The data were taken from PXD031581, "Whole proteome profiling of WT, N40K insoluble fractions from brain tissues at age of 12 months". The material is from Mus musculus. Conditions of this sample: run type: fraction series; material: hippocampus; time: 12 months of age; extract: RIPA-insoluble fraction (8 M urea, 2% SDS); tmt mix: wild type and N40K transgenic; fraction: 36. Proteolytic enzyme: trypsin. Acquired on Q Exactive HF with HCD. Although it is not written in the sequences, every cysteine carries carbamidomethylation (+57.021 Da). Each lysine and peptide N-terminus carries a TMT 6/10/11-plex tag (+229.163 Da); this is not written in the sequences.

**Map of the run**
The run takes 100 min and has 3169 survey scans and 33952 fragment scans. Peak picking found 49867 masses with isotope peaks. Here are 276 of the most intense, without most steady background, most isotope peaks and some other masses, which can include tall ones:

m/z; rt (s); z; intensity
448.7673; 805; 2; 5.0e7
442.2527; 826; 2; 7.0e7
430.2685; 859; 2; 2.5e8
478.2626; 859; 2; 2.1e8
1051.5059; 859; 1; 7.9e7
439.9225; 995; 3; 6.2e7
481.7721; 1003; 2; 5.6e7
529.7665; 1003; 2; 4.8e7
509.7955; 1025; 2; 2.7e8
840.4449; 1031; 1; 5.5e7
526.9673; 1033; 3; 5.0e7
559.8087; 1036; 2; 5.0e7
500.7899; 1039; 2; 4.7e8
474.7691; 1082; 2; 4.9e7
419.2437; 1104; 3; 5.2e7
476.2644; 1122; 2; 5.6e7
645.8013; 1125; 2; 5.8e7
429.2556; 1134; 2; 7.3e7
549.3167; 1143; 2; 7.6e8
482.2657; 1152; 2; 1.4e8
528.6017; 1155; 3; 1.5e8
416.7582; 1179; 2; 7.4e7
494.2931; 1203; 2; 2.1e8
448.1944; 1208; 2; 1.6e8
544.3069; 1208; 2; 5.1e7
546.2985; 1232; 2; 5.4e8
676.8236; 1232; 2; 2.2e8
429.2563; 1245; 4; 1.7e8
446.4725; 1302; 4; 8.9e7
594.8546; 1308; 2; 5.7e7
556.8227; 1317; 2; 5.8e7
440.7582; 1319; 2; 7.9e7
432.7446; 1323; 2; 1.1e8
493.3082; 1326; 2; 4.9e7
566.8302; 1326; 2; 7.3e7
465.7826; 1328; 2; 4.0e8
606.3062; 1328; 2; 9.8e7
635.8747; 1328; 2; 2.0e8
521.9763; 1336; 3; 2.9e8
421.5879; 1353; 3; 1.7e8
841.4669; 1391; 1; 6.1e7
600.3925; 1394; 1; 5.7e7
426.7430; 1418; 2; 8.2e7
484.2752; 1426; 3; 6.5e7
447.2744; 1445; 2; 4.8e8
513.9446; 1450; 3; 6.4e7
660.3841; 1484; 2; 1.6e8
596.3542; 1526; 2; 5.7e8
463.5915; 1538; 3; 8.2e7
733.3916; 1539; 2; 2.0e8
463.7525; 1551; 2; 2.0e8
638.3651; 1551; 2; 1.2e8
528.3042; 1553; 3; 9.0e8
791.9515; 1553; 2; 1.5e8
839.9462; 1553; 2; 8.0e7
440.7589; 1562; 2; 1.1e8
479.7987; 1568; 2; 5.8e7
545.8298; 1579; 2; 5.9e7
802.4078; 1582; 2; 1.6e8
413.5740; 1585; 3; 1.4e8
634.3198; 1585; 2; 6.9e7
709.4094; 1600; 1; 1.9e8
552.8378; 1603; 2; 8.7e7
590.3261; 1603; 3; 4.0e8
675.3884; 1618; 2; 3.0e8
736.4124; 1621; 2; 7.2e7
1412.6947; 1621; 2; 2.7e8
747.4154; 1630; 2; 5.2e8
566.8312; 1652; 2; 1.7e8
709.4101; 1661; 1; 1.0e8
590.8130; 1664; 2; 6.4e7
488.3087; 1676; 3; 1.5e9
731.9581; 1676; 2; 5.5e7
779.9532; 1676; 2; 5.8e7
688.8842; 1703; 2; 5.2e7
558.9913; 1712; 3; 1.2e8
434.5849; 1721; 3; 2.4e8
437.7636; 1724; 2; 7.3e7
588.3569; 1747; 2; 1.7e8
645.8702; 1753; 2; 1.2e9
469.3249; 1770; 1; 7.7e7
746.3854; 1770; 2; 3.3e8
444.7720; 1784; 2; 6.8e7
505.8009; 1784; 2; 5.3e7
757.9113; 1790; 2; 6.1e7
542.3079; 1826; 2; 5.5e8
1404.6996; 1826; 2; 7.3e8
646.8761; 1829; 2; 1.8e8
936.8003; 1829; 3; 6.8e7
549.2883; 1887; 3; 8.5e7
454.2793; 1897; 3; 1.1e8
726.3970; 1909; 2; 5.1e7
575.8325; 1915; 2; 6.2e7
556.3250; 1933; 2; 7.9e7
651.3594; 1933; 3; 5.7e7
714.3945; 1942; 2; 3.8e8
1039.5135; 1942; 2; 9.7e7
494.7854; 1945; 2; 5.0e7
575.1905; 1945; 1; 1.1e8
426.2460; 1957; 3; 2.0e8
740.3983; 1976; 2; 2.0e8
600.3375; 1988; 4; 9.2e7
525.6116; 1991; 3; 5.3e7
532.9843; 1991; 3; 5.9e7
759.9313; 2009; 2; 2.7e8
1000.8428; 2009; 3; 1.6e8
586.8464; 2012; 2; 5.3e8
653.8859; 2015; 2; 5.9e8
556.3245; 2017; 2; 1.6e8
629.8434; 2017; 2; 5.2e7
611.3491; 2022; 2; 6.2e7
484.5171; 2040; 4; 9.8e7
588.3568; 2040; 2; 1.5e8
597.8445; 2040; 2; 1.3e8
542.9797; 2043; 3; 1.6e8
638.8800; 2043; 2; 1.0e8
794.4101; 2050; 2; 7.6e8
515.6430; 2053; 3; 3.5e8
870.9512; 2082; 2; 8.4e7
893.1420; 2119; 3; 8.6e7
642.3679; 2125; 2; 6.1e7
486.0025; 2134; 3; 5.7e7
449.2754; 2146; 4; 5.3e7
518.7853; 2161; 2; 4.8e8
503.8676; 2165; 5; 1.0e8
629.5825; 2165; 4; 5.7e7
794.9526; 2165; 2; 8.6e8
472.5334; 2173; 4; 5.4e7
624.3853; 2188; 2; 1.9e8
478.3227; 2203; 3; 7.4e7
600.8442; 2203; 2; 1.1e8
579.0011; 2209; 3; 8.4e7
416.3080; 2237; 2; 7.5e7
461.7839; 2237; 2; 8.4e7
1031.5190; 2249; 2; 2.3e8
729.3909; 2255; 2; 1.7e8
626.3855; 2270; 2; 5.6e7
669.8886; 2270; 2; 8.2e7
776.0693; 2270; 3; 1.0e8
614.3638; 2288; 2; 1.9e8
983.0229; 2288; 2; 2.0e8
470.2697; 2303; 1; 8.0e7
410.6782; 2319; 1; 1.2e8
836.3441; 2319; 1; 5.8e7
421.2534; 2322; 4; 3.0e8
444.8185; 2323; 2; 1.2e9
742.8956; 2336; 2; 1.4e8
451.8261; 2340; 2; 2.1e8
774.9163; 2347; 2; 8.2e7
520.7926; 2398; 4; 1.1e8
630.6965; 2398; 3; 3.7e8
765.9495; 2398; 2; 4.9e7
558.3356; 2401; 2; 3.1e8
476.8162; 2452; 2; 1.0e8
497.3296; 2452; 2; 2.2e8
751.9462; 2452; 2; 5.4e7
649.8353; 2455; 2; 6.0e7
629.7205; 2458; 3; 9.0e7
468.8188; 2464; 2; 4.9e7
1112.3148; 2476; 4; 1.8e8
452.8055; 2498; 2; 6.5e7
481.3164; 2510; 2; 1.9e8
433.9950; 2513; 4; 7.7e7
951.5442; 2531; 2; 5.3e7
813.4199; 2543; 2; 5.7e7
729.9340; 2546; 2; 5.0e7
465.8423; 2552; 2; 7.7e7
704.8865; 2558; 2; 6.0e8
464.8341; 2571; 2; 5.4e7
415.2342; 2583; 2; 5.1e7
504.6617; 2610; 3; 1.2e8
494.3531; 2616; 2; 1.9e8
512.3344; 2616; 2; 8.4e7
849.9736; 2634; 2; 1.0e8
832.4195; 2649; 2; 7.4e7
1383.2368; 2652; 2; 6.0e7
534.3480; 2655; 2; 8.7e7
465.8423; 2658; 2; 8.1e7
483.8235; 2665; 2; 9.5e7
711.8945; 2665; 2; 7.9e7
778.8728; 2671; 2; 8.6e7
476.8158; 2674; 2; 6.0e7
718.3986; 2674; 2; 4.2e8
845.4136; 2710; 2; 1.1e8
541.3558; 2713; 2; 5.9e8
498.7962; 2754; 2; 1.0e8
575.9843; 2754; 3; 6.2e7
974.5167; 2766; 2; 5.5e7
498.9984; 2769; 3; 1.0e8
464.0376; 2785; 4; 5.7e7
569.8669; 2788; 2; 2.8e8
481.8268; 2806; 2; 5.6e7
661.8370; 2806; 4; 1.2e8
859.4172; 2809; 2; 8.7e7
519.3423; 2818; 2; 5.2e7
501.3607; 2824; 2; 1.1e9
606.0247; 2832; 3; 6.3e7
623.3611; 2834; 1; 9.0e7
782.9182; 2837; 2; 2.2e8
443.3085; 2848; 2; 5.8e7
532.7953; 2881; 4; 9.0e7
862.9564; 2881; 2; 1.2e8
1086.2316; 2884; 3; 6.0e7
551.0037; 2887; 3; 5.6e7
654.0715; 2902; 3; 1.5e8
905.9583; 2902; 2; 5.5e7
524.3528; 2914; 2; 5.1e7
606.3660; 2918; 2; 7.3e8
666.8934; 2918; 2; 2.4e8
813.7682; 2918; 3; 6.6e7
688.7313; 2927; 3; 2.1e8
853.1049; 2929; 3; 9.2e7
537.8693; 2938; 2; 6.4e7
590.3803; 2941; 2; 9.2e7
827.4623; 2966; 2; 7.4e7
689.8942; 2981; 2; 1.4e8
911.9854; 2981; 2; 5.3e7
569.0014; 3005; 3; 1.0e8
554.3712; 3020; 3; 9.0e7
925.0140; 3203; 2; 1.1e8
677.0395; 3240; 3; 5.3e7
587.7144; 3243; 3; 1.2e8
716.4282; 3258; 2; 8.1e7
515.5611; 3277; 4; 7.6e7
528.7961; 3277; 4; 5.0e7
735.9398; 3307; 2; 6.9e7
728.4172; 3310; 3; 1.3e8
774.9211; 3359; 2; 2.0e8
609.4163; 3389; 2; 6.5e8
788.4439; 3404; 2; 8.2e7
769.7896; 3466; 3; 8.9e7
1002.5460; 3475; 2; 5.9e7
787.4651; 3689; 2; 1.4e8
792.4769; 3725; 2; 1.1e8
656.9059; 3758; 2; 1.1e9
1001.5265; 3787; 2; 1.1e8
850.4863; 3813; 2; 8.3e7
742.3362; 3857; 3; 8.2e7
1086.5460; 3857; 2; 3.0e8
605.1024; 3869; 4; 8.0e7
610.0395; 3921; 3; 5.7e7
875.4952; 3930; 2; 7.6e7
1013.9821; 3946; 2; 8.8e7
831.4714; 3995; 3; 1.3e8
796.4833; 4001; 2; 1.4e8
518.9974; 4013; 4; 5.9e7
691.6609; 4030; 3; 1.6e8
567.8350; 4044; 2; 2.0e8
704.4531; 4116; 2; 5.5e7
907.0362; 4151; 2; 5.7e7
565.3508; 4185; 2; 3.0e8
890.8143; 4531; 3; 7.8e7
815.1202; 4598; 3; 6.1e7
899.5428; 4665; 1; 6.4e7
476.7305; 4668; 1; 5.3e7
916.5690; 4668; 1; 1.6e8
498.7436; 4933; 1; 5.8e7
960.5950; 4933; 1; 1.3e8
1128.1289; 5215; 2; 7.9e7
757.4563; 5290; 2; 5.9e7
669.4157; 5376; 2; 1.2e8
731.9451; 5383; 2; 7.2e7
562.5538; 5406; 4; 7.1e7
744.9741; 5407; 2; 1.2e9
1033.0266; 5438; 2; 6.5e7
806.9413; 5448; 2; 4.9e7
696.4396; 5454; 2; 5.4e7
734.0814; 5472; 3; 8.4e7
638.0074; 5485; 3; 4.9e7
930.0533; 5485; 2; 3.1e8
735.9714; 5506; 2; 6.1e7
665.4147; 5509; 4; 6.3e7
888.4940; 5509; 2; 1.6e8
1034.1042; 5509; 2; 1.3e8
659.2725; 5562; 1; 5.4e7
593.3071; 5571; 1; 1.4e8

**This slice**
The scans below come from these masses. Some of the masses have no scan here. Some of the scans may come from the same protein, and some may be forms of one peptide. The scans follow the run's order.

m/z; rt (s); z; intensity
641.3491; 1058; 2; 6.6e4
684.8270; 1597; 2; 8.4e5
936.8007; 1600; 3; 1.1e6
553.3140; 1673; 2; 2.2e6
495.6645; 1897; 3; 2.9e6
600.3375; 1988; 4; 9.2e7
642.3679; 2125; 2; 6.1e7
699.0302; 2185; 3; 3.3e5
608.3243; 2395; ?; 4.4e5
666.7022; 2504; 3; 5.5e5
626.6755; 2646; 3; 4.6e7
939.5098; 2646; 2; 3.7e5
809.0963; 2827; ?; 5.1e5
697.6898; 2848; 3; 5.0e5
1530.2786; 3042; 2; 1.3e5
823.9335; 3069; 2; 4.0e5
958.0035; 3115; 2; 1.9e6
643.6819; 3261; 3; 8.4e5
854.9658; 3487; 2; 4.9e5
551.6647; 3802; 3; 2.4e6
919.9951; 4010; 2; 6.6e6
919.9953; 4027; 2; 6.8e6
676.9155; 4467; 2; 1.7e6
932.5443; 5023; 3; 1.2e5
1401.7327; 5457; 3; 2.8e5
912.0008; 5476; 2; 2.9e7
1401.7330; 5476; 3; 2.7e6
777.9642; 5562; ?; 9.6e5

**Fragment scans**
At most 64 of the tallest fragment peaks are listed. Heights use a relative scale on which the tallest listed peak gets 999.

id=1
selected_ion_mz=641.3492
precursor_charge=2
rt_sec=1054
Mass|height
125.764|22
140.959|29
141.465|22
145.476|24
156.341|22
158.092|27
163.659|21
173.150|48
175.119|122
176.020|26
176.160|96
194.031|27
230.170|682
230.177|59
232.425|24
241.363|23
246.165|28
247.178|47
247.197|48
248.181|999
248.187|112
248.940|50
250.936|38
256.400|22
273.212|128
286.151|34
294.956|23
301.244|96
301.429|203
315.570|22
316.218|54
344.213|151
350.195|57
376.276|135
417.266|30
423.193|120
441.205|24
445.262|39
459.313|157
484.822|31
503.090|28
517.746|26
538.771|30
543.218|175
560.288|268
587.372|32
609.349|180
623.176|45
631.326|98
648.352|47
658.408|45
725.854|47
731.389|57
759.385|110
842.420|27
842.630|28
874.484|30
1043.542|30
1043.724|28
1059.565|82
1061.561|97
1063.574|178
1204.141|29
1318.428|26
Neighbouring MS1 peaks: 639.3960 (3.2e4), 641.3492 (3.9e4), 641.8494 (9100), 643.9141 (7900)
Proposed sequence: NTDAQM(+15.99)K
Match confidence: very strong, 99%
Other possibilities: -
Source protein: Synemin (Synm, Q70IV5)
Peak labels: 230.170 (tag ion), 316.218 (a1), 344.213 (b1), 376.276 (y1), 417.266 (a2), 445.262 (b2), 459.313 (y2-64), 560.288 (b3), 587.372 (y3-64), 609.349 (parent-64(2+)), 631.326 (b4), 658.408 (y4-64), 731.389 (a5), 759.385 (b5), 842.420 (b6-64), 874.484 (y6-64)

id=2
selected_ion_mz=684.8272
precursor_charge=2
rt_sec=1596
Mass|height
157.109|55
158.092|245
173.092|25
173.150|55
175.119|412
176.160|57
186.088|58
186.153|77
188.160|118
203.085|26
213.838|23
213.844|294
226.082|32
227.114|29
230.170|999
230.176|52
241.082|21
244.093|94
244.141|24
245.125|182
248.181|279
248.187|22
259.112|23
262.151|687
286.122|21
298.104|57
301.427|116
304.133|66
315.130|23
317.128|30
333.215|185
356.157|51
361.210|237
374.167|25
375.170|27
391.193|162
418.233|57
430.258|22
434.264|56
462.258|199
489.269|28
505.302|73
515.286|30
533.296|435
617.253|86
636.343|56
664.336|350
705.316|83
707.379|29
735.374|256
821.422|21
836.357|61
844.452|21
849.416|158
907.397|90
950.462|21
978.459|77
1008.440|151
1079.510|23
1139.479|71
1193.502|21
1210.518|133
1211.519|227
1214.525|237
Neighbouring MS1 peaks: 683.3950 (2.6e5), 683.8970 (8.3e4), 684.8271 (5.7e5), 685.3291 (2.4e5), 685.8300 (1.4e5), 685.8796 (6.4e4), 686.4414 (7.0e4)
Proposed sequence: MTAMANEESR
Match confidence: very strong, 99%
Other possibilities: -
Source protein: Coiled-coil domain-containing protein 93 (Ccdc93, Q7TQK5)
Peak labels: 157.109 (y1-18), 158.092 (y1-17), 173.092 (int(TA)), 175.119 (y1), 186.088 (int(AN)), 203.085 (int(AM)), 226.082 (int(NE-18)), 230.170 (tag ion), 244.093 (int(NE)), 244.141 (y2-18), 245.125 (y2-17), 262.151 (y2), 286.122 (int(TAM-18)), 304.133 (int(TAM)), 315.130 (int(ANE)), 317.128 (int(MAN)), 333.215 (a1), 361.210 (b1), 374.167 (y3-17), 375.170 (int(TAMA)), 391.193 (y3), 434.264 (a2), 462.258 (b2), 505.302 (a3), 515.286 (b3-18), 533.296 (b3), 617.253 (y5-17), 636.343 (a4), 664.336 (b4), 705.316 (y6), 707.379 (a5), 735.374 (b5), 821.422 (a6), 836.357 (y7), 849.416 (b6), 907.397 (y8), 950.462 (a7), 978.459 (b7), 1008.440 (y9)

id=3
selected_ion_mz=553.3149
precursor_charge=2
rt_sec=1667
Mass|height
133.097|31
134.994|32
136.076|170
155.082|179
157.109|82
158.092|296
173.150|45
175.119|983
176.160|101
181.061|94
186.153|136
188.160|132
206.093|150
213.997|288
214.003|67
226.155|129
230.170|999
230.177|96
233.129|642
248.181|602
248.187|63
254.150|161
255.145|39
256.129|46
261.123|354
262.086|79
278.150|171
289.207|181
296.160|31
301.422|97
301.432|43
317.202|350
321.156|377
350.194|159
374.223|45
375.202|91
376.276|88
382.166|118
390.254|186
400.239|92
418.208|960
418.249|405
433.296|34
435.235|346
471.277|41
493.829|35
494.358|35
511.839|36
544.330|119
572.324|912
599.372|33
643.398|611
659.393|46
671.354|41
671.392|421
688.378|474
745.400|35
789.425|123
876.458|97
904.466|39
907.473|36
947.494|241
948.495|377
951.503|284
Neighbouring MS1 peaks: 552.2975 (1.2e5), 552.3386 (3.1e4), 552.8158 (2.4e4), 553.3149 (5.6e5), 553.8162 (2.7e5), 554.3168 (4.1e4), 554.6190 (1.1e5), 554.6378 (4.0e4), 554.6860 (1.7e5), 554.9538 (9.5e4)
Proposed sequence: STPGVPYR
Match confidence: very strong, 99%
Other possibilities: -
Source protein: NIPA-like protein 3 (Nipal3, Q8BGN5)
Peak labels: 136.076 (Imm-Y), 155.082 (int(PG)), 157.109 (y1-18), 158.092 (y1-17), 175.119 (y1), 230.170 (tag ion), 233.129 (int(PY-28)), 254.150 (int(PGV)), 256.129 (int(TPG)), 261.123 (int(PY)), 289.207 (a1), 317.202 (b1), 321.156 (y2-17), 390.254 (a2), 400.239 (b2-18), 418.208 (y3-17), 418.249 (b2), 435.235 (y3), 544.330 (a4), 572.324 (b4), 643.398 (a5), 671.354 (y6-17), 671.392 (b5), 688.378 (y6), 789.425 (y7)

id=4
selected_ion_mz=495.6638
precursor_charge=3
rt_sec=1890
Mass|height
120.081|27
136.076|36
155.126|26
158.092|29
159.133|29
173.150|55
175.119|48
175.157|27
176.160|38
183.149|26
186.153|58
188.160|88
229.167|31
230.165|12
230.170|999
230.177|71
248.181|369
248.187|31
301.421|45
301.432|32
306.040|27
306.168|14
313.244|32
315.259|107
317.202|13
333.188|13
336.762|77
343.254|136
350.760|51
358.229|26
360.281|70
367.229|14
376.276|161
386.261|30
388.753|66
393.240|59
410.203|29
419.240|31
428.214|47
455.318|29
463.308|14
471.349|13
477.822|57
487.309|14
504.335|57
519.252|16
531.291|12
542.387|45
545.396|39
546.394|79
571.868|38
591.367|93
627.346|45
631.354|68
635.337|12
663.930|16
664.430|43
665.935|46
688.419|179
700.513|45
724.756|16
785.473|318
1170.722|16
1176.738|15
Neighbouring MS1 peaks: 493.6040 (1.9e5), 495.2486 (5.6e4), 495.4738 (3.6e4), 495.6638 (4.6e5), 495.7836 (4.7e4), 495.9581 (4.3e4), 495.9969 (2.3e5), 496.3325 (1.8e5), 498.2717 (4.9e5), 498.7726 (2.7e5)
Proposed sequence: LKPPSQK
Match confidence: very strong, 99%
Other possibilities: -
Source protein: Leucine zipper putative tumor suppressor 1 (Lzts1, P60853)
Peak labels: 230.170 (tag ion), 315.259 (a1), 343.254 (b1), 350.760 (b2(2+)), 376.276 (y1), 393.240 (y5(2+)), 410.203 (int(PPSQ)), 487.309 (y2-17), 504.335 (y2), 571.868 (y6(2+)), 591.367 (y3), 688.419 (y4), 700.513 (b2), 785.473 (y5)

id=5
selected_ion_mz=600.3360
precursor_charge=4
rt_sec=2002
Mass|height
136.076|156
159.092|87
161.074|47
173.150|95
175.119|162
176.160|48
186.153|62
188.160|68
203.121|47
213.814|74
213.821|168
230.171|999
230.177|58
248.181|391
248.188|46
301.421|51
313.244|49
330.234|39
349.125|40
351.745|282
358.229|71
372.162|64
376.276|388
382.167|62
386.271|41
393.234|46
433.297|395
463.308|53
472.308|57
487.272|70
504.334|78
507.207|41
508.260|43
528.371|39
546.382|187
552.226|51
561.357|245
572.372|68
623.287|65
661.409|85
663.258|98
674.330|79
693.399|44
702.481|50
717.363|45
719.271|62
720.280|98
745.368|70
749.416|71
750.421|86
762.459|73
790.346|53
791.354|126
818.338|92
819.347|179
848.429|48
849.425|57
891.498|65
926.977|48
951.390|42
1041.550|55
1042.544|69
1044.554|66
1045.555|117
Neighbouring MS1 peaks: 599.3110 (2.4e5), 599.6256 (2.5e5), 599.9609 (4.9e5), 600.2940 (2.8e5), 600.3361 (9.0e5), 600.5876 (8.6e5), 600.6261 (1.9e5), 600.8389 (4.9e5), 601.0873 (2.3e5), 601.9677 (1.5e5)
Proposed sequence: RQETENKYETDLGK
Match confidence: very strong, 99%
Other possibilities: -
Source protein: SH3 and multiple ankyrin repeat domains protein 2 (Shank2, Q80Z38)
Peak labels: 136.076 (Imm-Y), 230.171 (tag ion), 376.276 (y1), 386.271 (b1), 433.297 (y2), 528.371 (y3-18), 546.382 (y3), 661.409 (y4), 762.459 (y5), 891.498 (y6), 926.977 (b11(2+))

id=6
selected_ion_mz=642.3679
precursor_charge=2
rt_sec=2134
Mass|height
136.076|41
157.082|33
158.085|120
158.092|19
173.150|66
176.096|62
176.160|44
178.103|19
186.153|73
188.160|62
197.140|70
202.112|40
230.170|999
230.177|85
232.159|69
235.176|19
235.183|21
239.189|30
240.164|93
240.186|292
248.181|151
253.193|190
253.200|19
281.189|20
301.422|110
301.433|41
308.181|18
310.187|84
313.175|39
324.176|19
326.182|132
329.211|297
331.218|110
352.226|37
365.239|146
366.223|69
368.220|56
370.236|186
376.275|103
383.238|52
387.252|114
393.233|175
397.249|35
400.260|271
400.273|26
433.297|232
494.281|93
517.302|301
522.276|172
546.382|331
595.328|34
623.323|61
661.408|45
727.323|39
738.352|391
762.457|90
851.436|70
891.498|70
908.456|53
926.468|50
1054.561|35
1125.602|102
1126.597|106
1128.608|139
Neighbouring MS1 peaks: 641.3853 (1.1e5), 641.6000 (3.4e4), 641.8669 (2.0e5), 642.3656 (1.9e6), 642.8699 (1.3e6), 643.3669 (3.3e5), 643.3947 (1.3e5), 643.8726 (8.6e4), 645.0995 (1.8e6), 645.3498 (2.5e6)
Compared with scan 5, the neutral mass is about 1114.59 Da lighter. Recurring here: scan 5's y1, y2, y3, y4, y5 and y6.
Proposed sequence: YETDLGK
Match confidence: very strong, 99%
Other possibilities: -
Source protein: SH3 and multiple ankyrin repeat domains protein 2 (Shank2, Q80Z38)
Peak labels: 136.076 (Imm-Y), 230.170 (tag ion), 365.239 (a1), 376.275 (y1), 393.233 (b1), 433.297 (y2), 494.281 (a2), 522.276 (b2), 546.382 (y3), 595.328 (a3), 623.323 (b3), 661.408 (y4), 738.352 (b4), 762.457 (y5), 851.436 (b5), 891.498 (y6), 908.456 (b6)

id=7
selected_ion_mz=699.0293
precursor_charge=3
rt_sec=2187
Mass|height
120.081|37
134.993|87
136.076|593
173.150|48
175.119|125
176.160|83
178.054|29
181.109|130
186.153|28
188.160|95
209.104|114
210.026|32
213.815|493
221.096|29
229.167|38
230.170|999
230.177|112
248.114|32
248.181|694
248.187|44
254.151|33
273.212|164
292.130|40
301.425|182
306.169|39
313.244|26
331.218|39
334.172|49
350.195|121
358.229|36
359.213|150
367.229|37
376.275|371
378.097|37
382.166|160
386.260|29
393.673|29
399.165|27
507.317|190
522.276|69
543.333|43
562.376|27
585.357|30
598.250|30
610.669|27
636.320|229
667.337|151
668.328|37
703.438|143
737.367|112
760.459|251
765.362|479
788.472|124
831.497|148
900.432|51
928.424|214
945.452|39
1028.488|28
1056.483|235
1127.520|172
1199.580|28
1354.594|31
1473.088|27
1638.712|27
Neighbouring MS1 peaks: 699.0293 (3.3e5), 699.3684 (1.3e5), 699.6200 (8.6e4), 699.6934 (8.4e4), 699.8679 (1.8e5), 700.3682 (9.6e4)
Proposed sequence: EYNEYQAHAGPVMK
Match confidence: very strong, 99%
Other possibilities: -
Source protein: Cilia- and flagella-associated protein 57 (Cfap57, Q9D180)
Peak labels: 136.076 (Imm-Y), 230.170 (tag ion), 254.151 (int(GPV)), 331.218 (a1), 359.213 (b1), 376.275 (y1), 507.317 (y2), 522.276 (b2), 636.320 (b3), 703.438 (y4), 737.367 (a4), 760.459 (y5), 765.362 (b4), 831.497 (y6), 900.432 (a5), 928.424 (b5), 1028.488 (a6), 1056.483 (b6), 1127.520 (b7)

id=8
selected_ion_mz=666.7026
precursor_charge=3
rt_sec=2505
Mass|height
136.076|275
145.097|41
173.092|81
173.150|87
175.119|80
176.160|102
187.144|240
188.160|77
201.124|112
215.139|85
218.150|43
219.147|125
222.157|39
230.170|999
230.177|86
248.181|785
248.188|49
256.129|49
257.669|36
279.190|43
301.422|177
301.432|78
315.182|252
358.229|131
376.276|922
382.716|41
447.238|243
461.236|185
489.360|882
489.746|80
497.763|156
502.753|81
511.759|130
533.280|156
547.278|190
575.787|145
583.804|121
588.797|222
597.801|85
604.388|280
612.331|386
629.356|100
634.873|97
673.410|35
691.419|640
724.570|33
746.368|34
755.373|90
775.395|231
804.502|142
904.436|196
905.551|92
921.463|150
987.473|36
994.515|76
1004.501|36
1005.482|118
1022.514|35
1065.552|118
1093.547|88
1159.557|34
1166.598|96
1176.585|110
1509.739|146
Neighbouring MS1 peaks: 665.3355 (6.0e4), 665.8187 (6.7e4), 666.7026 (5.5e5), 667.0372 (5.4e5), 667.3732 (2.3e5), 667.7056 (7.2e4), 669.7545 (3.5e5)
Proposed sequence: QRDYETATLSDIK
Match confidence: very strong, 99%
Other possibilities: -
Source protein: Alpha-actinin-4 (Actn4, P57780)
Peak labels: 136.076 (Imm-Y), 145.097 (int(TA-28)), 173.092 (int(TA)), 187.144 (int(TL-28)), 201.124 (int(LS)), 215.139 (int(TL)), 230.170 (tag ion), 257.669 (b2(2+)), 315.182 (b3(2+)), 358.229 (b1), 376.276 (y1), 461.236 (b5(2+)), 489.360 (y2), 502.753 (b6-18(2+)), 511.759 (b6(2+)), 547.278 (b7(2+)), 588.797 (b8-18(2+)), 597.801 (b8(2+)), 604.388 (y3), 612.331 (b3-17), 629.356 (b3), 673.410 (y4-18), 691.419 (y4), 746.368 (b11-18(2+)), 755.373 (b11(2+)), 775.395 (b4-17), 804.502 (y5), 904.436 (b5-17), 905.551 (y6), 921.463 (b5), 994.515 (a6), 1004.501 (b6-18), 1005.482 (b6-17), 1022.514 (b6), 1065.552 (a7), 1093.547 (b7), 1176.585 (b8-18), 1509.739 (b11)

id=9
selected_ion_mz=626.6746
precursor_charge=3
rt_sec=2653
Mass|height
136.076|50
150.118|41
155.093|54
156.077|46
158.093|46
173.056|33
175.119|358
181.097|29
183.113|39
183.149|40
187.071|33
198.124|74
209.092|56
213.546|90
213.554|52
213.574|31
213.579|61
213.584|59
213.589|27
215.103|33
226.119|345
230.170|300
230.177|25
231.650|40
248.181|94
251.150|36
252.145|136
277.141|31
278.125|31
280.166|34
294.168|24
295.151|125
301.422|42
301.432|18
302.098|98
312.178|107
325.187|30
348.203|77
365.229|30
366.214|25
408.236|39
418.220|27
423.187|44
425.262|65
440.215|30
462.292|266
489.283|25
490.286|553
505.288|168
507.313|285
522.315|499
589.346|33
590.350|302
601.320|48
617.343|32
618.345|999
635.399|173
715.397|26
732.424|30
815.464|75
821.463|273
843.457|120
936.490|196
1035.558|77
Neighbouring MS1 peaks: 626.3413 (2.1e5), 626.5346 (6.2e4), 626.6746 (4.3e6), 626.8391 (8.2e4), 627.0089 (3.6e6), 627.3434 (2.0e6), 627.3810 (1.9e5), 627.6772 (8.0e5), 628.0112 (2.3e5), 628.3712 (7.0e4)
Proposed sequence: PYQPQVDGEIPLHR
Match confidence: very strong, 99%
Other possibilities: -
Source protein: SH3 and multiple ankyrin repeat domains protein 2 (Shank2, Q80Z38)
Peak labels: 136.076 (Imm-Y), 158.093 (y1-17), 173.056 (int(DG)), 175.119 (y1), 187.071 (int(GE)), 198.124 (int(QP-28)), 215.103 (int(VD)), 226.119 (int(QP)), 230.170 (tag ion), 251.150 (int(LH)), 294.168 (y2-18), 295.151 (y2-17), 302.098 (int(DGE)), 312.178 (y2), 325.187 (int(PQV)), 348.203 (int(PLH)), 408.236 (y3-17), 425.262 (y3), 440.215 (int(PQVD)), 462.292 (a2), 490.286 (b2), 505.288 (y4-17), 522.315 (y4), 590.350 (a3), 601.320 (b3-17), 618.345 (b3), 635.399 (y5), 715.397 (b4), 815.464 (a5), 821.463 (y7), 843.457 (b5), 936.490 (y8), 1035.558 (y9)

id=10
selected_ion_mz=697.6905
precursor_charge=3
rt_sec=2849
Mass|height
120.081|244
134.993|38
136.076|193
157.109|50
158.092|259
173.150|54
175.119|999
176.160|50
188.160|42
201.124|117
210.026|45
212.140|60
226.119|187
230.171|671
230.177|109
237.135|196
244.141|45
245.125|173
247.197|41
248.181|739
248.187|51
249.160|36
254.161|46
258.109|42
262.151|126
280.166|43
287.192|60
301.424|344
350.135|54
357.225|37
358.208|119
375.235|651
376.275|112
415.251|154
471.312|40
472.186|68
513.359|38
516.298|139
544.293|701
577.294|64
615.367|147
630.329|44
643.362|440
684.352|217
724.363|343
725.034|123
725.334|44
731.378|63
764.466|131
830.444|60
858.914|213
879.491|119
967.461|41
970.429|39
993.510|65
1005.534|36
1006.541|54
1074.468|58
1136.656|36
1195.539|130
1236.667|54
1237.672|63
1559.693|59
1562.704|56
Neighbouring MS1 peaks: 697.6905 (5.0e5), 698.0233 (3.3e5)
Proposed sequence: GQEVPRPQMDFSDLSR
Match confidence: very strong, 99%
Other possibilities: -
Source protein: P2X purinoceptor 7 (P2rx7, Q9Z1M0)
Peak labels: 120.081 (Imm-F), 157.109 (y1-18), 158.092 (y1-17), 175.119 (y1), 201.124 (int(LS)), 226.119 (int(PQ)), 230.171 (tag ion), 244.141 (y2-18), 245.125 (y2-17), 254.161 (int(PR)), 258.109 (int(QE)), 262.151 (y2), 287.192 (b1), 350.135 (int(DFS)), 357.225 (y3-18), 358.208 (y3-17), 375.235 (y3), 415.251 (b2), 472.186 (int(PQMD)), 516.298 (a3), 544.293 (b3), 577.294 (y5), 615.367 (a4), 643.362 (b4), 684.352 (b10(2+)), 724.363 (y6), 858.914 (b13(2+)), 879.491 (b6-17), 970.429 (y8), 1195.539 (y10)

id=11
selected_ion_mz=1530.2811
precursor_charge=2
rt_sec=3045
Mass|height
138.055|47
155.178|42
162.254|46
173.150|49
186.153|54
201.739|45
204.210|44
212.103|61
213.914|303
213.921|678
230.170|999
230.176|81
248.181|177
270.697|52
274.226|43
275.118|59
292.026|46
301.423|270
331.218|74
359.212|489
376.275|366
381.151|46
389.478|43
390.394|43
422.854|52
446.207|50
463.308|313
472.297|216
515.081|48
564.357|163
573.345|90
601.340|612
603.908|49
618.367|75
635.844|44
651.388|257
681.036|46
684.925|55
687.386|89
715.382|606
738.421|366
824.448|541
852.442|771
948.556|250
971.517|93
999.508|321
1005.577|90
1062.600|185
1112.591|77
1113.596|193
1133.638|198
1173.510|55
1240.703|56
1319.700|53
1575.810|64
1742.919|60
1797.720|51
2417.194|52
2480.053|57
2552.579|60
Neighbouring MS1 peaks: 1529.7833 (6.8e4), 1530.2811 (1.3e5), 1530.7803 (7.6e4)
Proposed sequence: ELENHFLGGGEAGAQGEAGGPLSSTSK as its M+1 isotope
Match confidence: very strong, 99%
Other possibilities: -
Source protein: SH3 and multiple ankyrin repeat domains protein 2 (Shank2, Q80Z38)
Peak labels: 212.103 (int(GGP)), 230.170 (tag ion), 331.218 (a1), 359.212 (b1), 376.275 (y1), 381.151 (int(ENH)), 463.308 (y2), 472.297 (b2), 564.357 (y3), 573.345 (a3), 601.340 (b3), 651.388 (y4), 687.386 (a4), 715.382 (b4), 738.421 (y5), 824.448 (a5), 852.442 (b5), 948.556 (y7), 971.517 (a6), 999.508 (b6), 1005.577 (y8), 1062.600 (y9), 1112.591 (b7), 1113.596 (b7 iso1), 1133.638 (y10), 1319.700 (y12), 1575.810 (y15)

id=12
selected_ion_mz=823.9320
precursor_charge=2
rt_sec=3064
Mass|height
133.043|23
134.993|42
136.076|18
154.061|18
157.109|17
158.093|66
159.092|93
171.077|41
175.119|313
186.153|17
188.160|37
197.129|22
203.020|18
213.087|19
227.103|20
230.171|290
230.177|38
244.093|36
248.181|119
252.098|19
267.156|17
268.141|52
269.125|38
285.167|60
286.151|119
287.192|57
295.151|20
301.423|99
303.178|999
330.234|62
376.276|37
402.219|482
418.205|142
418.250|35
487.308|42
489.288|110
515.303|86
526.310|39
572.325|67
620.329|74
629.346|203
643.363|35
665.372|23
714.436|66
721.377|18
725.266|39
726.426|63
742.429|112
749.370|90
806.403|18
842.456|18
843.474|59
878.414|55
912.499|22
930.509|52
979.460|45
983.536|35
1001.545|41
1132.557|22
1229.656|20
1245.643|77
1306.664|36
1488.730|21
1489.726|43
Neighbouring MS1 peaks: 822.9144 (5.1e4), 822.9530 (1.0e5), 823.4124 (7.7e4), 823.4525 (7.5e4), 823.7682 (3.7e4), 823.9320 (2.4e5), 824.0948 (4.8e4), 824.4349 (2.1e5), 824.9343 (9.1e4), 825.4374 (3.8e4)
Proposed sequence: GDIGGLTSALDN(+0.98)QR
Match confidence: very strong, 99%
Other possibilities: -
Source protein: Voltage-dependent R-type calcium channel subunit alpha-1E (Cacna1e, Q61290)
Peak labels: 157.109 (y1-18), 158.093 (y1-17), 175.119 (y1), 230.171 (tag ion), 244.093 (int(N(+0.98)Q)), 285.167 (y2-18), 286.151 (y2-17), 287.192 (b1), 303.178 (y2), 402.219 (b2), 418.205 (y3), 487.308 (a3), 515.303 (b3), 572.325 (b4), 629.346 (b5), 714.436 (a6), 742.429 (b6), 843.474 (b7), 912.499 (b8-18), 930.509 (b8), 983.536 (b9-18), 1001.545 (b9), 1132.557 (y11), 1229.656 (b11), 1245.643 (y12)

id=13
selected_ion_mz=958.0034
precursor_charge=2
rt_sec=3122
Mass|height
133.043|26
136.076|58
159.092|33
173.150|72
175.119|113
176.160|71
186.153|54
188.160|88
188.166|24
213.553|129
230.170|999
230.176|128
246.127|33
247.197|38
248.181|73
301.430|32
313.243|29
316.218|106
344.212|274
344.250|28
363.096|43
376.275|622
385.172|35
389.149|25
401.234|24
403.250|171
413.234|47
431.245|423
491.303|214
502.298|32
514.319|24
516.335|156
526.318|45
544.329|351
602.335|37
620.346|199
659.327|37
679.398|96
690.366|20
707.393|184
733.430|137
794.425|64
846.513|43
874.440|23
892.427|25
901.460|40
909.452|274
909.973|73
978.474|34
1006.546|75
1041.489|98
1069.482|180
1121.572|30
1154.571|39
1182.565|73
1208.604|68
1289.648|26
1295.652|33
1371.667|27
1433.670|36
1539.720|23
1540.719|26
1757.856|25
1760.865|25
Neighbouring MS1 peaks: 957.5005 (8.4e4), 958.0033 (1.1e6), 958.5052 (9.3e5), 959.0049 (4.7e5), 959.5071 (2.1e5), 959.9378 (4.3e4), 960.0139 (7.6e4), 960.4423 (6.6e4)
Proposed sequence: NSLYSDCIIEDK
Match confidence: very strong, 99%
Other possibilities: -
Source protein: a variant or close relative of SH3 and multiple ankyrin repeat domains protein 2 (Shank2, Q80Z38)
Peak labels: 133.043 (Imm-C(cam)), 136.076 (Imm-Y), 230.170 (tag ion), 316.218 (a1), 344.212 (b1), 363.096 (int(SDC)), 376.275 (y1), 389.149 (int(DCI)), 403.250 (a2), 413.234 (b2-18), 431.245 (b2), 491.303 (y2), 516.335 (a3), 526.318 (b3-18), 544.329 (b3), 602.335 (y3-18), 620.346 (y3), 679.398 (a4), 690.366 (b4-17), 707.393 (b4), 733.430 (y4), 794.425 (b5), 846.513 (y5), 892.427 (b6-17), 909.452 (b6), 1006.546 (y6), 1041.489 (a7), 1069.482 (b7), 1121.572 (y7), 1154.571 (a8), 1182.565 (b8), 1208.604 (y8), 1295.652 (b9), 1371.667 (y9), 1539.720 (b11), 1540.719 (b11 iso1)

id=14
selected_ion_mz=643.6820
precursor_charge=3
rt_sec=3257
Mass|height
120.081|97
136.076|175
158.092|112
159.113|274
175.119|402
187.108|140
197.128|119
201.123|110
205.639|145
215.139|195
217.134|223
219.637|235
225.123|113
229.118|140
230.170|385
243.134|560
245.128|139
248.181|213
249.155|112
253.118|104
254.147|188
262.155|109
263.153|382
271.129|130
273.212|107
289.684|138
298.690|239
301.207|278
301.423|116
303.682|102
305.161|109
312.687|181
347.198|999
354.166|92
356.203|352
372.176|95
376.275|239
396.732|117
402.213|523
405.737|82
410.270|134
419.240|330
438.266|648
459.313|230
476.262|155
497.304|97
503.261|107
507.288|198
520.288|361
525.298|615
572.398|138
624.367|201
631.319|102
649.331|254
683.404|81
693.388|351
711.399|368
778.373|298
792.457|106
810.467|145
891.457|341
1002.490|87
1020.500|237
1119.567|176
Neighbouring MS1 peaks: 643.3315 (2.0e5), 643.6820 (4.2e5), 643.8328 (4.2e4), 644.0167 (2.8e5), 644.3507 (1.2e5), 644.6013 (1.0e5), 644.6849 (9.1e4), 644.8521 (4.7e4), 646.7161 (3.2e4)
Proposed sequence: AHSVSVVELEETPFR
Match confidence: very strong, 99%
Other possibilities: -
Source protein: Apoptosis-inducing factor 3 (Aifm3, Q3TY86)
Peak labels: 120.081 (Imm-F), 158.092 (y1-17), 159.113 (int(SV-28)), 175.119 (y1), 187.108 (int(SV)), 201.123 (int(VE-28)), 215.139 (int(EL-28)), 217.134 (int(PF-28)), 219.637 (b2(2+)), 225.123 (int(EL-18)), 229.118 (int(VE)), 230.170 (tag ion), 243.134 (int(EL)), 245.128 (int(PF)), 254.147 (b3-18(2+)), 263.153 (b3(2+)), 273.212 (a1), 301.207 (b1), 303.682 (b4-18(2+)), 305.161 (y2-17), 312.687 (b4(2+)), 347.198 (b5-18(2+)), 354.166 (int(ELE-18)), 356.203 (b5(2+)), 372.176 (int(ELE)), 396.732 (b6-18(2+)), 402.213 (y3-17), 405.737 (b6(2+)), 410.270 (a2), 419.240 (y3), 438.266 (b2), 497.304 (a3), 503.261 (y4-17), 507.288 (b3-18), 520.288 (y4), 525.298 (b3), 624.367 (b4), 631.319 (y5-18), 649.331 (y5), 683.404 (a5), 693.388 (b5-18), 711.399 (b5), 778.373 (y6), 792.457 (b6-18), 810.467 (b6), 891.457 (y7), 1002.490 (y8-18), 1020.500 (y8), 1119.567 (y9)

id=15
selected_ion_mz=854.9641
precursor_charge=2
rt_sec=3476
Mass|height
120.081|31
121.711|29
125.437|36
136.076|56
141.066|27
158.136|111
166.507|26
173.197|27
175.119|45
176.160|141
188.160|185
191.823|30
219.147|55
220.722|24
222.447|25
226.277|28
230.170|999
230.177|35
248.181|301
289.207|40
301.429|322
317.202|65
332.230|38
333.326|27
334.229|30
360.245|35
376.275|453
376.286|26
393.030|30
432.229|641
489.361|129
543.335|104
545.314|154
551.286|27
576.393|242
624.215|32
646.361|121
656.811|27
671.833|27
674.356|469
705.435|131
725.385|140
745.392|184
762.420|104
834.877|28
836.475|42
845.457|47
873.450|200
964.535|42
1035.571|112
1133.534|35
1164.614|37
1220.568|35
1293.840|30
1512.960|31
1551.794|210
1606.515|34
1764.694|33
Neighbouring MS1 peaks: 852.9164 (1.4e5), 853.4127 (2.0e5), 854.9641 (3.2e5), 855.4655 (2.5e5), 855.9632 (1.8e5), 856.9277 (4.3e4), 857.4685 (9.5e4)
Proposed sequence: SDLEAQMESLK
Match confidence: very strong, 99%
Other possibilities: -
Peak labels: 230.170 (tag ion), 289.207 (a1), 317.202 (b1), 376.275 (y1), 432.229 (b2), 489.361 (y2), 545.314 (b3), 576.393 (y3), 646.361 (a4), 674.356 (b4), 705.435 (y4), 745.392 (b5), 836.475 (y5), 845.457 (a6), 873.450 (b6), 964.535 (y6), 1035.571 (y7), 1133.534 (b8), 1164.614 (y8), 1220.568 (b9)

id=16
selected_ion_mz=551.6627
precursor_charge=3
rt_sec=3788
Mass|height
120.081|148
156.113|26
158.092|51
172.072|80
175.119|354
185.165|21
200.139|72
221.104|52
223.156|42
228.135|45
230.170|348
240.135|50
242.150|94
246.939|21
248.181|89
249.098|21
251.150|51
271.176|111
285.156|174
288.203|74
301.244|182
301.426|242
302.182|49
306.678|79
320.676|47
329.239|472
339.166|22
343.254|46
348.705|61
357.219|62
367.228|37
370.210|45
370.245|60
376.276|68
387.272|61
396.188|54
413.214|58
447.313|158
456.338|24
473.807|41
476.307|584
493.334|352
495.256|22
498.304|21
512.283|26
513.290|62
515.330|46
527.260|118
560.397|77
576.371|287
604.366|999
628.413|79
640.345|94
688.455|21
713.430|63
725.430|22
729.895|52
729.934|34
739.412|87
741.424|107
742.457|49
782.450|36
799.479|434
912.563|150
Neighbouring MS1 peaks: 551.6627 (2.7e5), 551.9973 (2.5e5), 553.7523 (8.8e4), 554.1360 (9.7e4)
Proposed sequence: VFQHLGNLQVLR
Match confidence: strong, 90%
Other possibilities: -
Source protein: Leucine-rich repeat-containing protein 15 (Lrrc15, Q80X72)
Peak labels: 120.081 (Imm-F), 158.092 (y1-17), 172.072 (int(GN)), 175.119 (y1), 200.139 (int(NL-28)), 223.156 (int(HL-28)), 228.135 (int(NL)), 230.170 (tag ion), 242.150 (int(LQ)), 251.150 (int(HL)), 271.176 (y2-17), 285.156 (int(LGN)), 288.203 (y2), 301.244 (a1), 329.239 (b1), 370.245 (y3-17), 387.272 (y3), 413.214 (int(GNLQ)), 476.307 (b2), 498.304 (y4-17), 513.290 (b7(2+)), 515.330 (y4), 576.371 (a3), 604.366 (b3), 628.413 (y5), 713.430 (a4), 725.430 (y6-17), 741.424 (b4), 742.457 (y6), 782.450 (y7-17), 799.479 (y7), 912.563 (y8)
Probably mixed in: HCIVLLQIAK, 3+, precursor 551.68. Ions: 376.276 (y1), 447.313 (y2), 527.260 (b2), 560.397 (y3), 640.345 (b3), 688.455 (y4), 739.412 (b4)

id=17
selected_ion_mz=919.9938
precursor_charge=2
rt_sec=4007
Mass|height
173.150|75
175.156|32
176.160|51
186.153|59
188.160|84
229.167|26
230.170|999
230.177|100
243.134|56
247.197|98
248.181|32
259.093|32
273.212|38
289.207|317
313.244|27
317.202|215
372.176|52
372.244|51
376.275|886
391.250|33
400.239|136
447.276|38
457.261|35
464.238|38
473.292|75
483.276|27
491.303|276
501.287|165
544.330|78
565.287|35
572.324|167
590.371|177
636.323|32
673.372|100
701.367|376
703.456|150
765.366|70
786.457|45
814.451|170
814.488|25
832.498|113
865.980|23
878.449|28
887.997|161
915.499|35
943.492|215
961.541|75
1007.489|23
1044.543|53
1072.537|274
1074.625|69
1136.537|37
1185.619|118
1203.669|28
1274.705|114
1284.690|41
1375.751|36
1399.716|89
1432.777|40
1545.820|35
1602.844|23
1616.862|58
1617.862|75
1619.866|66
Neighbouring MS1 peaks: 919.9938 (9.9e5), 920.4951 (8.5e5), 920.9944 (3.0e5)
Proposed sequence: SM(+15.99)TAELEELVDK
Match confidence: very strong, 99%
Other possibilities: -
Source protein: a variant or close relative of SH3 and multiple ankyrin repeat domains protein 2 (Shank2, Q80Z38)
Peak labels: 230.170 (tag ion), 289.207 (a1), 317.202 (b1), 372.176 (int(ELE)), 376.275 (y1), 400.239 (b2-64), 464.238 (b2), 473.292 (y2-18), 491.303 (y2), 501.287 (b3-64), 565.287 (b3), 572.324 (b4-64), 590.371 (y3), 636.323 (b4), 701.367 (b5-64), 703.456 (y4), 765.366 (b5), 814.451 (b6-64), 814.488 (y5-18), 832.498 (y5), 878.449 (b6), 887.997 (parent-64(2+)), 943.492 (b7-64), 961.541 (y6), 1007.489 (b7), 1072.537 (b8-64), 1074.625 (y7), 1136.537 (b8), 1185.619 (b9-64), 1203.669 (y8), 1274.705 (y9), 1284.690 (b10-64), 1375.751 (y10), 1399.716 (b11-64)

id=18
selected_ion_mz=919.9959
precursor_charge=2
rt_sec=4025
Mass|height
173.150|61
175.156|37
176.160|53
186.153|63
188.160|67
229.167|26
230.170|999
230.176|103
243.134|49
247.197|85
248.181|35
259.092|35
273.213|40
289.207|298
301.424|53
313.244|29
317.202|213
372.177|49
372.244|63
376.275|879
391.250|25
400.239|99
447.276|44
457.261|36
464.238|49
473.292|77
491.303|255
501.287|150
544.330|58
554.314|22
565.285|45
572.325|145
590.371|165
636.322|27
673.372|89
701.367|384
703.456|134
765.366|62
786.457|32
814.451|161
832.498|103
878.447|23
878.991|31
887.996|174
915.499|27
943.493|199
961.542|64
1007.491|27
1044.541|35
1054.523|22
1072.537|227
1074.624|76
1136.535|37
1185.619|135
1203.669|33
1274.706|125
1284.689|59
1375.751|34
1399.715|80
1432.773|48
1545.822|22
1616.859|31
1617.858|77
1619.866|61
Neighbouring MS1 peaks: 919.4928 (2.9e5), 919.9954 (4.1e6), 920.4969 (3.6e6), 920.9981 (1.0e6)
Same precursor as scan 17 and at about the same time. Shared peaks include scan 17's y3, y4, y5, y6, y7, y8, y9 and y10.
Proposed sequence: SM(+15.99)TAELEELVDK
Match confidence: very strong, 99%
Other possibilities: -
Source protein: a variant or close relative of SH3 and multiple ankyrin repeat domains protein 2 (Shank2, Q80Z38)
Peak labels: 230.170 (tag ion), 289.207 (a1), 317.202 (b1), 372.177 (int(ELE)), 376.275 (y1), 400.239 (b2-64), 464.238 (b2), 473.292 (y2-18), 491.303 (y2), 501.287 (b3-64), 565.285 (b3), 572.325 (b4-64), 590.371 (y3), 636.322 (b4), 701.367 (b5-64), 703.456 (y4), 765.366 (b5), 814.451 (b6-64), 832.498 (y5), 878.447 (b6), 887.996 (parent-64(2+)), 943.493 (b7-64), 961.542 (y6), 1007.491 (b7), 1072.537 (b8-64), 1074.624 (y7), 1136.535 (b8), 1185.619 (b9-64), 1203.669 (y8), 1274.706 (y9), 1284.689 (b10-64), 1375.751 (y10), 1399.715 (b11-64)

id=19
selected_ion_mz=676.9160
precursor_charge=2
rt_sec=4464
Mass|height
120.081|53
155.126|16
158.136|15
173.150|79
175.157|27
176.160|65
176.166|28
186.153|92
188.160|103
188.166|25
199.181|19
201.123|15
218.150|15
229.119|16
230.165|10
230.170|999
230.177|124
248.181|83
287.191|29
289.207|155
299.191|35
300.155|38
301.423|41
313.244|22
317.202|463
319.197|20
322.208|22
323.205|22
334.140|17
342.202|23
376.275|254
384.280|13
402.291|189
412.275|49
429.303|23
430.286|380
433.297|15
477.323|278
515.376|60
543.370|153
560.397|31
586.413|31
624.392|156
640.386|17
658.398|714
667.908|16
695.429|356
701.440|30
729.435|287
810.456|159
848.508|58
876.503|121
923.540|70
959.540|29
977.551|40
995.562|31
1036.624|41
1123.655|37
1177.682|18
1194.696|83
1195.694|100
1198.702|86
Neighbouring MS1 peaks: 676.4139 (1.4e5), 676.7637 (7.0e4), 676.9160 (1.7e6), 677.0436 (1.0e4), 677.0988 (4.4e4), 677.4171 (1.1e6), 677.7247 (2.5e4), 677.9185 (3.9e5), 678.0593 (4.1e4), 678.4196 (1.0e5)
Proposed sequence: SLLN(+0.98)AFTK
Match confidence: very strong, 99%
Other possibilities: -
Source protein: SH3 and multiple ankyrin repeat domains protein 2 (Shank2, Q80Z38)
Peak labels: 120.081 (Imm-F), 201.123 (int(LN(+0.98)-28)), 229.119 (int(LN(+0.98))), 230.170 (tag ion), 289.207 (a1), 300.155 (int(LN(+0.98)A)), 317.202 (b1), 334.140 (int(N(+0.98)AF)), 342.202 (int(LLN(+0.98))), 376.275 (y1), 402.291 (a2), 412.275 (b2-18), 430.286 (b2), 477.323 (y2), 515.376 (a3), 543.370 (b3), 624.392 (y3), 640.386 (b4-18), 658.398 (b4), 667.908 (parent-18(2+)), 695.429 (y4), 701.440 (a5), 729.435 (b5), 810.456 (y5), 848.508 (a6), 876.503 (b6), 923.540 (y6), 959.540 (b7-18), 977.551 (b7), 1036.624 (y7)

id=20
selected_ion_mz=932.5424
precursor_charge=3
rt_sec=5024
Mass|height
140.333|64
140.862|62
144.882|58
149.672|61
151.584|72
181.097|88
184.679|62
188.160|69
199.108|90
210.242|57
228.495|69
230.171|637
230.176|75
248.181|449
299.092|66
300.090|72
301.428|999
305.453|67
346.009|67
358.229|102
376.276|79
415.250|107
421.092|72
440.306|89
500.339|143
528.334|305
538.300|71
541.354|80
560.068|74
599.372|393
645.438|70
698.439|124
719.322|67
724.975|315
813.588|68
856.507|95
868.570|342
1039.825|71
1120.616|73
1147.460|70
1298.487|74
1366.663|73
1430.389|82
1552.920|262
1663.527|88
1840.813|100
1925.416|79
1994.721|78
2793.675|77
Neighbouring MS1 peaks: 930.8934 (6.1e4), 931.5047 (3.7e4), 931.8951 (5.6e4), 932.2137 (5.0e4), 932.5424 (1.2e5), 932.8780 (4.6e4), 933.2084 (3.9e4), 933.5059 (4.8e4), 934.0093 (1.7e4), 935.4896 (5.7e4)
Proposed sequence: QGIAVMTPTVP(+15.99)GSPKGPFLGLPR as its M+1 isotope
Match confidence: weak, 45%
Other possibilities: QGIAVM(+15.99)TPTVPGSPKGPFLGLPR as its M+1 isotope (very weak, 35%); other (very weak, 20%)
The fragments leave the site open.
Source protein: SH3 and multiple ankyrin repeat domains protein 2 (Shank2, Q80Z38)
Peak labels (first sequence): 230.171 (tag ion), 358.229 (b1), 415.250 (b2), 500.339 (a3), 528.334 (b3), 599.372 (b4), 698.439 (b5), 856.507 (y8)

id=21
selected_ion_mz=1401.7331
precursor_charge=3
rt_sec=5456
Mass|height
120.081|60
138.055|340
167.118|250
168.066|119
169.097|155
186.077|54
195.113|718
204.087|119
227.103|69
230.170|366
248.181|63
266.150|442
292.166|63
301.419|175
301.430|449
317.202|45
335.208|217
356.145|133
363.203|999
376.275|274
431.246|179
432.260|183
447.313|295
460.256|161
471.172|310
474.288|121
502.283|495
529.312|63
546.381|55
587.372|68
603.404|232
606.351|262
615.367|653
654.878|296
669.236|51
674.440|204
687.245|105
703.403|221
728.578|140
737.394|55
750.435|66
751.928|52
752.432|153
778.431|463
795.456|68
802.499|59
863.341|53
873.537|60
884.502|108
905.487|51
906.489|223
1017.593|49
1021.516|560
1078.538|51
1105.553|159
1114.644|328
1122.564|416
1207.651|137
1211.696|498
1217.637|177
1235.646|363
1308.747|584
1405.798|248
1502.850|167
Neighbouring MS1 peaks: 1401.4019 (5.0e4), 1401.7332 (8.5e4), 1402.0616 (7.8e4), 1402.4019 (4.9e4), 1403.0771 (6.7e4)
Proposed sequence: SNALYQDTLPEEDTDGFVIPPPAPPPPPGSAQAGVAK as its M+1 isotope
Match confidence: very strong, 99%
Other possibilities: -
Source protein: SH3 and multiple ankyrin repeat domains protein 2 (Shank2, Q80Z38)
Peak labels: 120.081 (Imm-F), 167.118 (int(PP-28)), 169.097 (int(PA)), 195.113 (int(PP)), 227.103 (int(PE)), 230.170 (tag ion), 266.150 (int(PPA)), 292.166 (int(PPP)), 317.202 (b1), 356.145 (int(PEE)), 363.203 (int(PPPA)), 376.275 (y1), 431.246 (b2), 447.313 (y2), 460.256 (int(PPPAP)), 471.172 (int(PEED)), 474.288 (a3), 502.283 (b3), 546.381 (y3), 587.372 (a4), 603.404 (y4), 606.351 (y11(2+)), 615.367 (b4), 654.878 (y12(2+)), 674.440 (y5), 687.245 (int(PEEDTD)), 703.403 (y13(2+)), 750.435 (a5), 751.928 (y14(2+)), 752.432 (y14(2+) iso1), 778.431 (b5), 802.499 (y6), 873.537 (y7), 884.502 (y17(2+)), 906.489 (b6), 1017.593 (y9), 1021.516 (b7), 1114.644 (y10), 1122.564 (b8), 1207.651 (a9), 1211.696 (y11), 1217.637 (b9-18), 1235.646 (b9), 1308.747 (y12), 1405.798 (y13), 1502.850 (y14)

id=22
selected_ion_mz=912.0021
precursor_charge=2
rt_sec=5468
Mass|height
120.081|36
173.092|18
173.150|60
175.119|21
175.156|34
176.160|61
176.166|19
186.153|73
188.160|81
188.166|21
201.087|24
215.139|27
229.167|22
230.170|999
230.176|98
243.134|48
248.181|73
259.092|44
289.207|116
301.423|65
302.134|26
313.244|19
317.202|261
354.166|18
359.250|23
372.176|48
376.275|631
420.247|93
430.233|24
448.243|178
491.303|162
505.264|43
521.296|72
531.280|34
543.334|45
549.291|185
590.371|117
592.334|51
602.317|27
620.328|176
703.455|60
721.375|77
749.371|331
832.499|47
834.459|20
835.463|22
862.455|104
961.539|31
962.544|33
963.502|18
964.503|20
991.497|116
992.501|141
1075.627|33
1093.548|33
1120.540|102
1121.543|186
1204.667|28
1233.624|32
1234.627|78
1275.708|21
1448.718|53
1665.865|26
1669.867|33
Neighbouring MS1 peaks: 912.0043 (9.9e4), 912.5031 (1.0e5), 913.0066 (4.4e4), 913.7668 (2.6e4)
Compared with scan 17, this peptide measures about 15.98 Da lighter. Shared peaks include scan 17's b1, y1, y2, y3, y4, y5 and y6. Moved by the same mass: that scan's b3 to 549.291, b4 to 620.328, b5 to 749.371, b6 to 862.455, b7 to 991.497.
Proposed sequence: SMTAELEELVDK
Match confidence: very strong, 99%
Other possibilities: -
Source protein: a variant or close relative of SH3 and multiple ankyrin repeat domains protein 2 (Shank2, Q80Z38)
Peak labels: 173.092 (int(TA)), 201.087 (int(AE)), 215.139 (int(EL-28)), 230.170 (tag ion), 243.134 (int(EL)), 259.092 (int(EE)), 289.207 (a1), 302.134 (int(TAE)), 317.202 (b1), 354.166 (int(ELE-18)), 359.250 (y1-17), 372.176 (int(ELE)), 376.275 (y1), 420.247 (a2), 430.233 (b2-18), 448.243 (b2), 491.303 (y2), 521.296 (a3), 531.280 (b3-18), 549.291 (b3), 590.371 (y3), 592.334 (a4), 602.317 (b4-18), 620.328 (b4), 703.455 (y4), 721.375 (a5), 749.371 (b5), 832.499 (y5), 834.459 (a6), 862.455 (b6), 961.539 (y6), 962.544 (y6 iso1), 963.502 (a7), 964.503 (a7 iso1), 991.497 (b7), 992.501 (b7 iso1), 1120.540 (b8), 1233.624 (b9)

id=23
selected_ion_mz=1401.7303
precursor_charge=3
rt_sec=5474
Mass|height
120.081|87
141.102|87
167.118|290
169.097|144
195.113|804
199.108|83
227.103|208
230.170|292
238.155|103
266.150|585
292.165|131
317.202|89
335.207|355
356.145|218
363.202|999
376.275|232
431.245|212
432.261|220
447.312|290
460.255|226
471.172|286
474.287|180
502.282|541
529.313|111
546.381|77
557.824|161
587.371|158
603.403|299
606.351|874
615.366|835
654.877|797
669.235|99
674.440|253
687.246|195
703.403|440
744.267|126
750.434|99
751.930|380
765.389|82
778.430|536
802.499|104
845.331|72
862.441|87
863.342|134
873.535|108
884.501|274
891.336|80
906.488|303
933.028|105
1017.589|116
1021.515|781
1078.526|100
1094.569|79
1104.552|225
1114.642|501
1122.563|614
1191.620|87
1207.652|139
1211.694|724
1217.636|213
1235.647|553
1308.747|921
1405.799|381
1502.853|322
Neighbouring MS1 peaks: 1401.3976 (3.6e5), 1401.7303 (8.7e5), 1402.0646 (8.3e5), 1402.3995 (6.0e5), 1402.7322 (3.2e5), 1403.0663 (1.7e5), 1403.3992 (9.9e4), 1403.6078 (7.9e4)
Proposed sequence: SNALYQDTLPEEDTDGFVIPPPAPPPPPGSAQAGVAK as its M+1 isotope
Match confidence: very strong, 99%
Other possibilities: -
Source protein: SH3 and multiple ankyrin repeat domains protein 2 (Shank2, Q80Z38)
Peak labels: 120.081 (Imm-F), 141.102 (int(PA-28)), 167.118 (int(PP-28)), 169.097 (int(PA)), 195.113 (int(PP)), 199.108 (int(PE-28)), 227.103 (int(PE)), 230.170 (tag ion), 266.150 (int(PPA)), 292.165 (int(PPP)), 317.202 (b1), 356.145 (int(PEE)), 363.202 (int(PPPA)), 376.275 (y1), 431.245 (b2), 447.312 (y2), 460.255 (int(PPPAP)), 471.172 (int(PEED)), 474.287 (a3), 502.282 (b3), 546.381 (y3), 557.824 (y10(2+)), 587.371 (a4), 603.403 (y4), 606.351 (y11(2+)), 615.366 (b4), 654.877 (y12(2+)), 674.440 (y5), 687.246 (int(PEEDTD)), 703.403 (y13(2+)), 750.434 (a5), 751.930 (y14(2+)), 778.430 (b5), 802.499 (y6), 873.535 (y7), 884.501 (y17(2+)), 906.488 (b6), 933.028 (y18(2+)), 1017.589 (y9), 1021.515 (b7), 1094.569 (a8), 1104.552 (b8-18), 1114.642 (y10), 1122.563 (b8), 1207.652 (a9), 1211.694 (y11), 1217.636 (b9-18), 1235.647 (b9), 1308.747 (y12), 1405.799 (y13), 1502.853 (y14)

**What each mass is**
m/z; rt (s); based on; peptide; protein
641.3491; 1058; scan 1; NTDAQM(+15.99)K; Synm
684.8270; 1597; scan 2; MTAMANEESR; Ccdc93
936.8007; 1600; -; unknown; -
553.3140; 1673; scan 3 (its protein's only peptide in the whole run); STPGVPYR; Nipal3 (rests on one peptide)
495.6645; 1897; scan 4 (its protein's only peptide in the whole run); LKPPSQK; Lzts1 (rests on one peptide)
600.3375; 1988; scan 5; RQETENKYETDLGK; Shank2
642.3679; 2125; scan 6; YETDLGK; Shank2
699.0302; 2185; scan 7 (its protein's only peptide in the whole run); EYNEYQAHAGPVMK; Cfap57 (rests on one peptide)
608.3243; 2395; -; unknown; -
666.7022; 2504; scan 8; QRDYETATLSDIK; Actn4
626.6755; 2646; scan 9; PYQPQVDGEIPLHR; Shank2
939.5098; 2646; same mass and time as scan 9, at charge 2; PYQPQVDGEIPLHR; Shank2
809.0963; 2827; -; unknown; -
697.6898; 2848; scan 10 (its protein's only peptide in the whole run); GQEVPRPQMDFSDLSR; P2rx7 (rests on one peptide)
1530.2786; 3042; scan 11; ELENHFLGGGEAGAQGEAGGPLSSTSK as its M+1 isotope; Shank2
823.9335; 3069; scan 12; GDIGGLTSALDN(+0.98)QR; Cacna1e
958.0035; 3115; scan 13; NSLYSDCIIEDK; a variant or close relative of Shank2
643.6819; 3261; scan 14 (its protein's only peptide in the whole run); AHSVSVVELEETPFR; Aifm3 (rests on one peptide)
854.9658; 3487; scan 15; SDLEAQMESLK; -
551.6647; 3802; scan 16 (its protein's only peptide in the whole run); VFQHLGNLQVLR; Lrrc15 (rests on one peptide)
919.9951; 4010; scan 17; SM(+15.99)TAELEELVDK; a variant or close relative of Shank2
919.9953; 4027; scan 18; SM(+15.99)TAELEELVDK; a variant or close relative of Shank2
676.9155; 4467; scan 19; SLLN(+0.98)AFTK; Shank2
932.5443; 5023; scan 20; QGIAVMTPTVP(+15.99)GSPKGPFLGLPR as its M+1 isotope (site uncertain); Shank2
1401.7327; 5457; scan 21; SNALYQDTLPEEDTDGFVIPPPAPPPPPGSAQAGVAK as its M+1 isotope; Shank2
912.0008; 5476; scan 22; SMTAELEELVDK; a variant or close relative of Shank2
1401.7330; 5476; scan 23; SNALYQDTLPEEDTDGFVIPPPAPPPPPGSAQAGVAK as its M+1 isotope; Shank2
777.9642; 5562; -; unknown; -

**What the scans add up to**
- Scans 5, 6, 9, 11, 13, 17, 18, 19, 20, 21, 22 and 23: 9 peptides of SH3 and multiple ankyrin repeat domains protein 2 (Shank2, Q80Z38) or of its close relatives.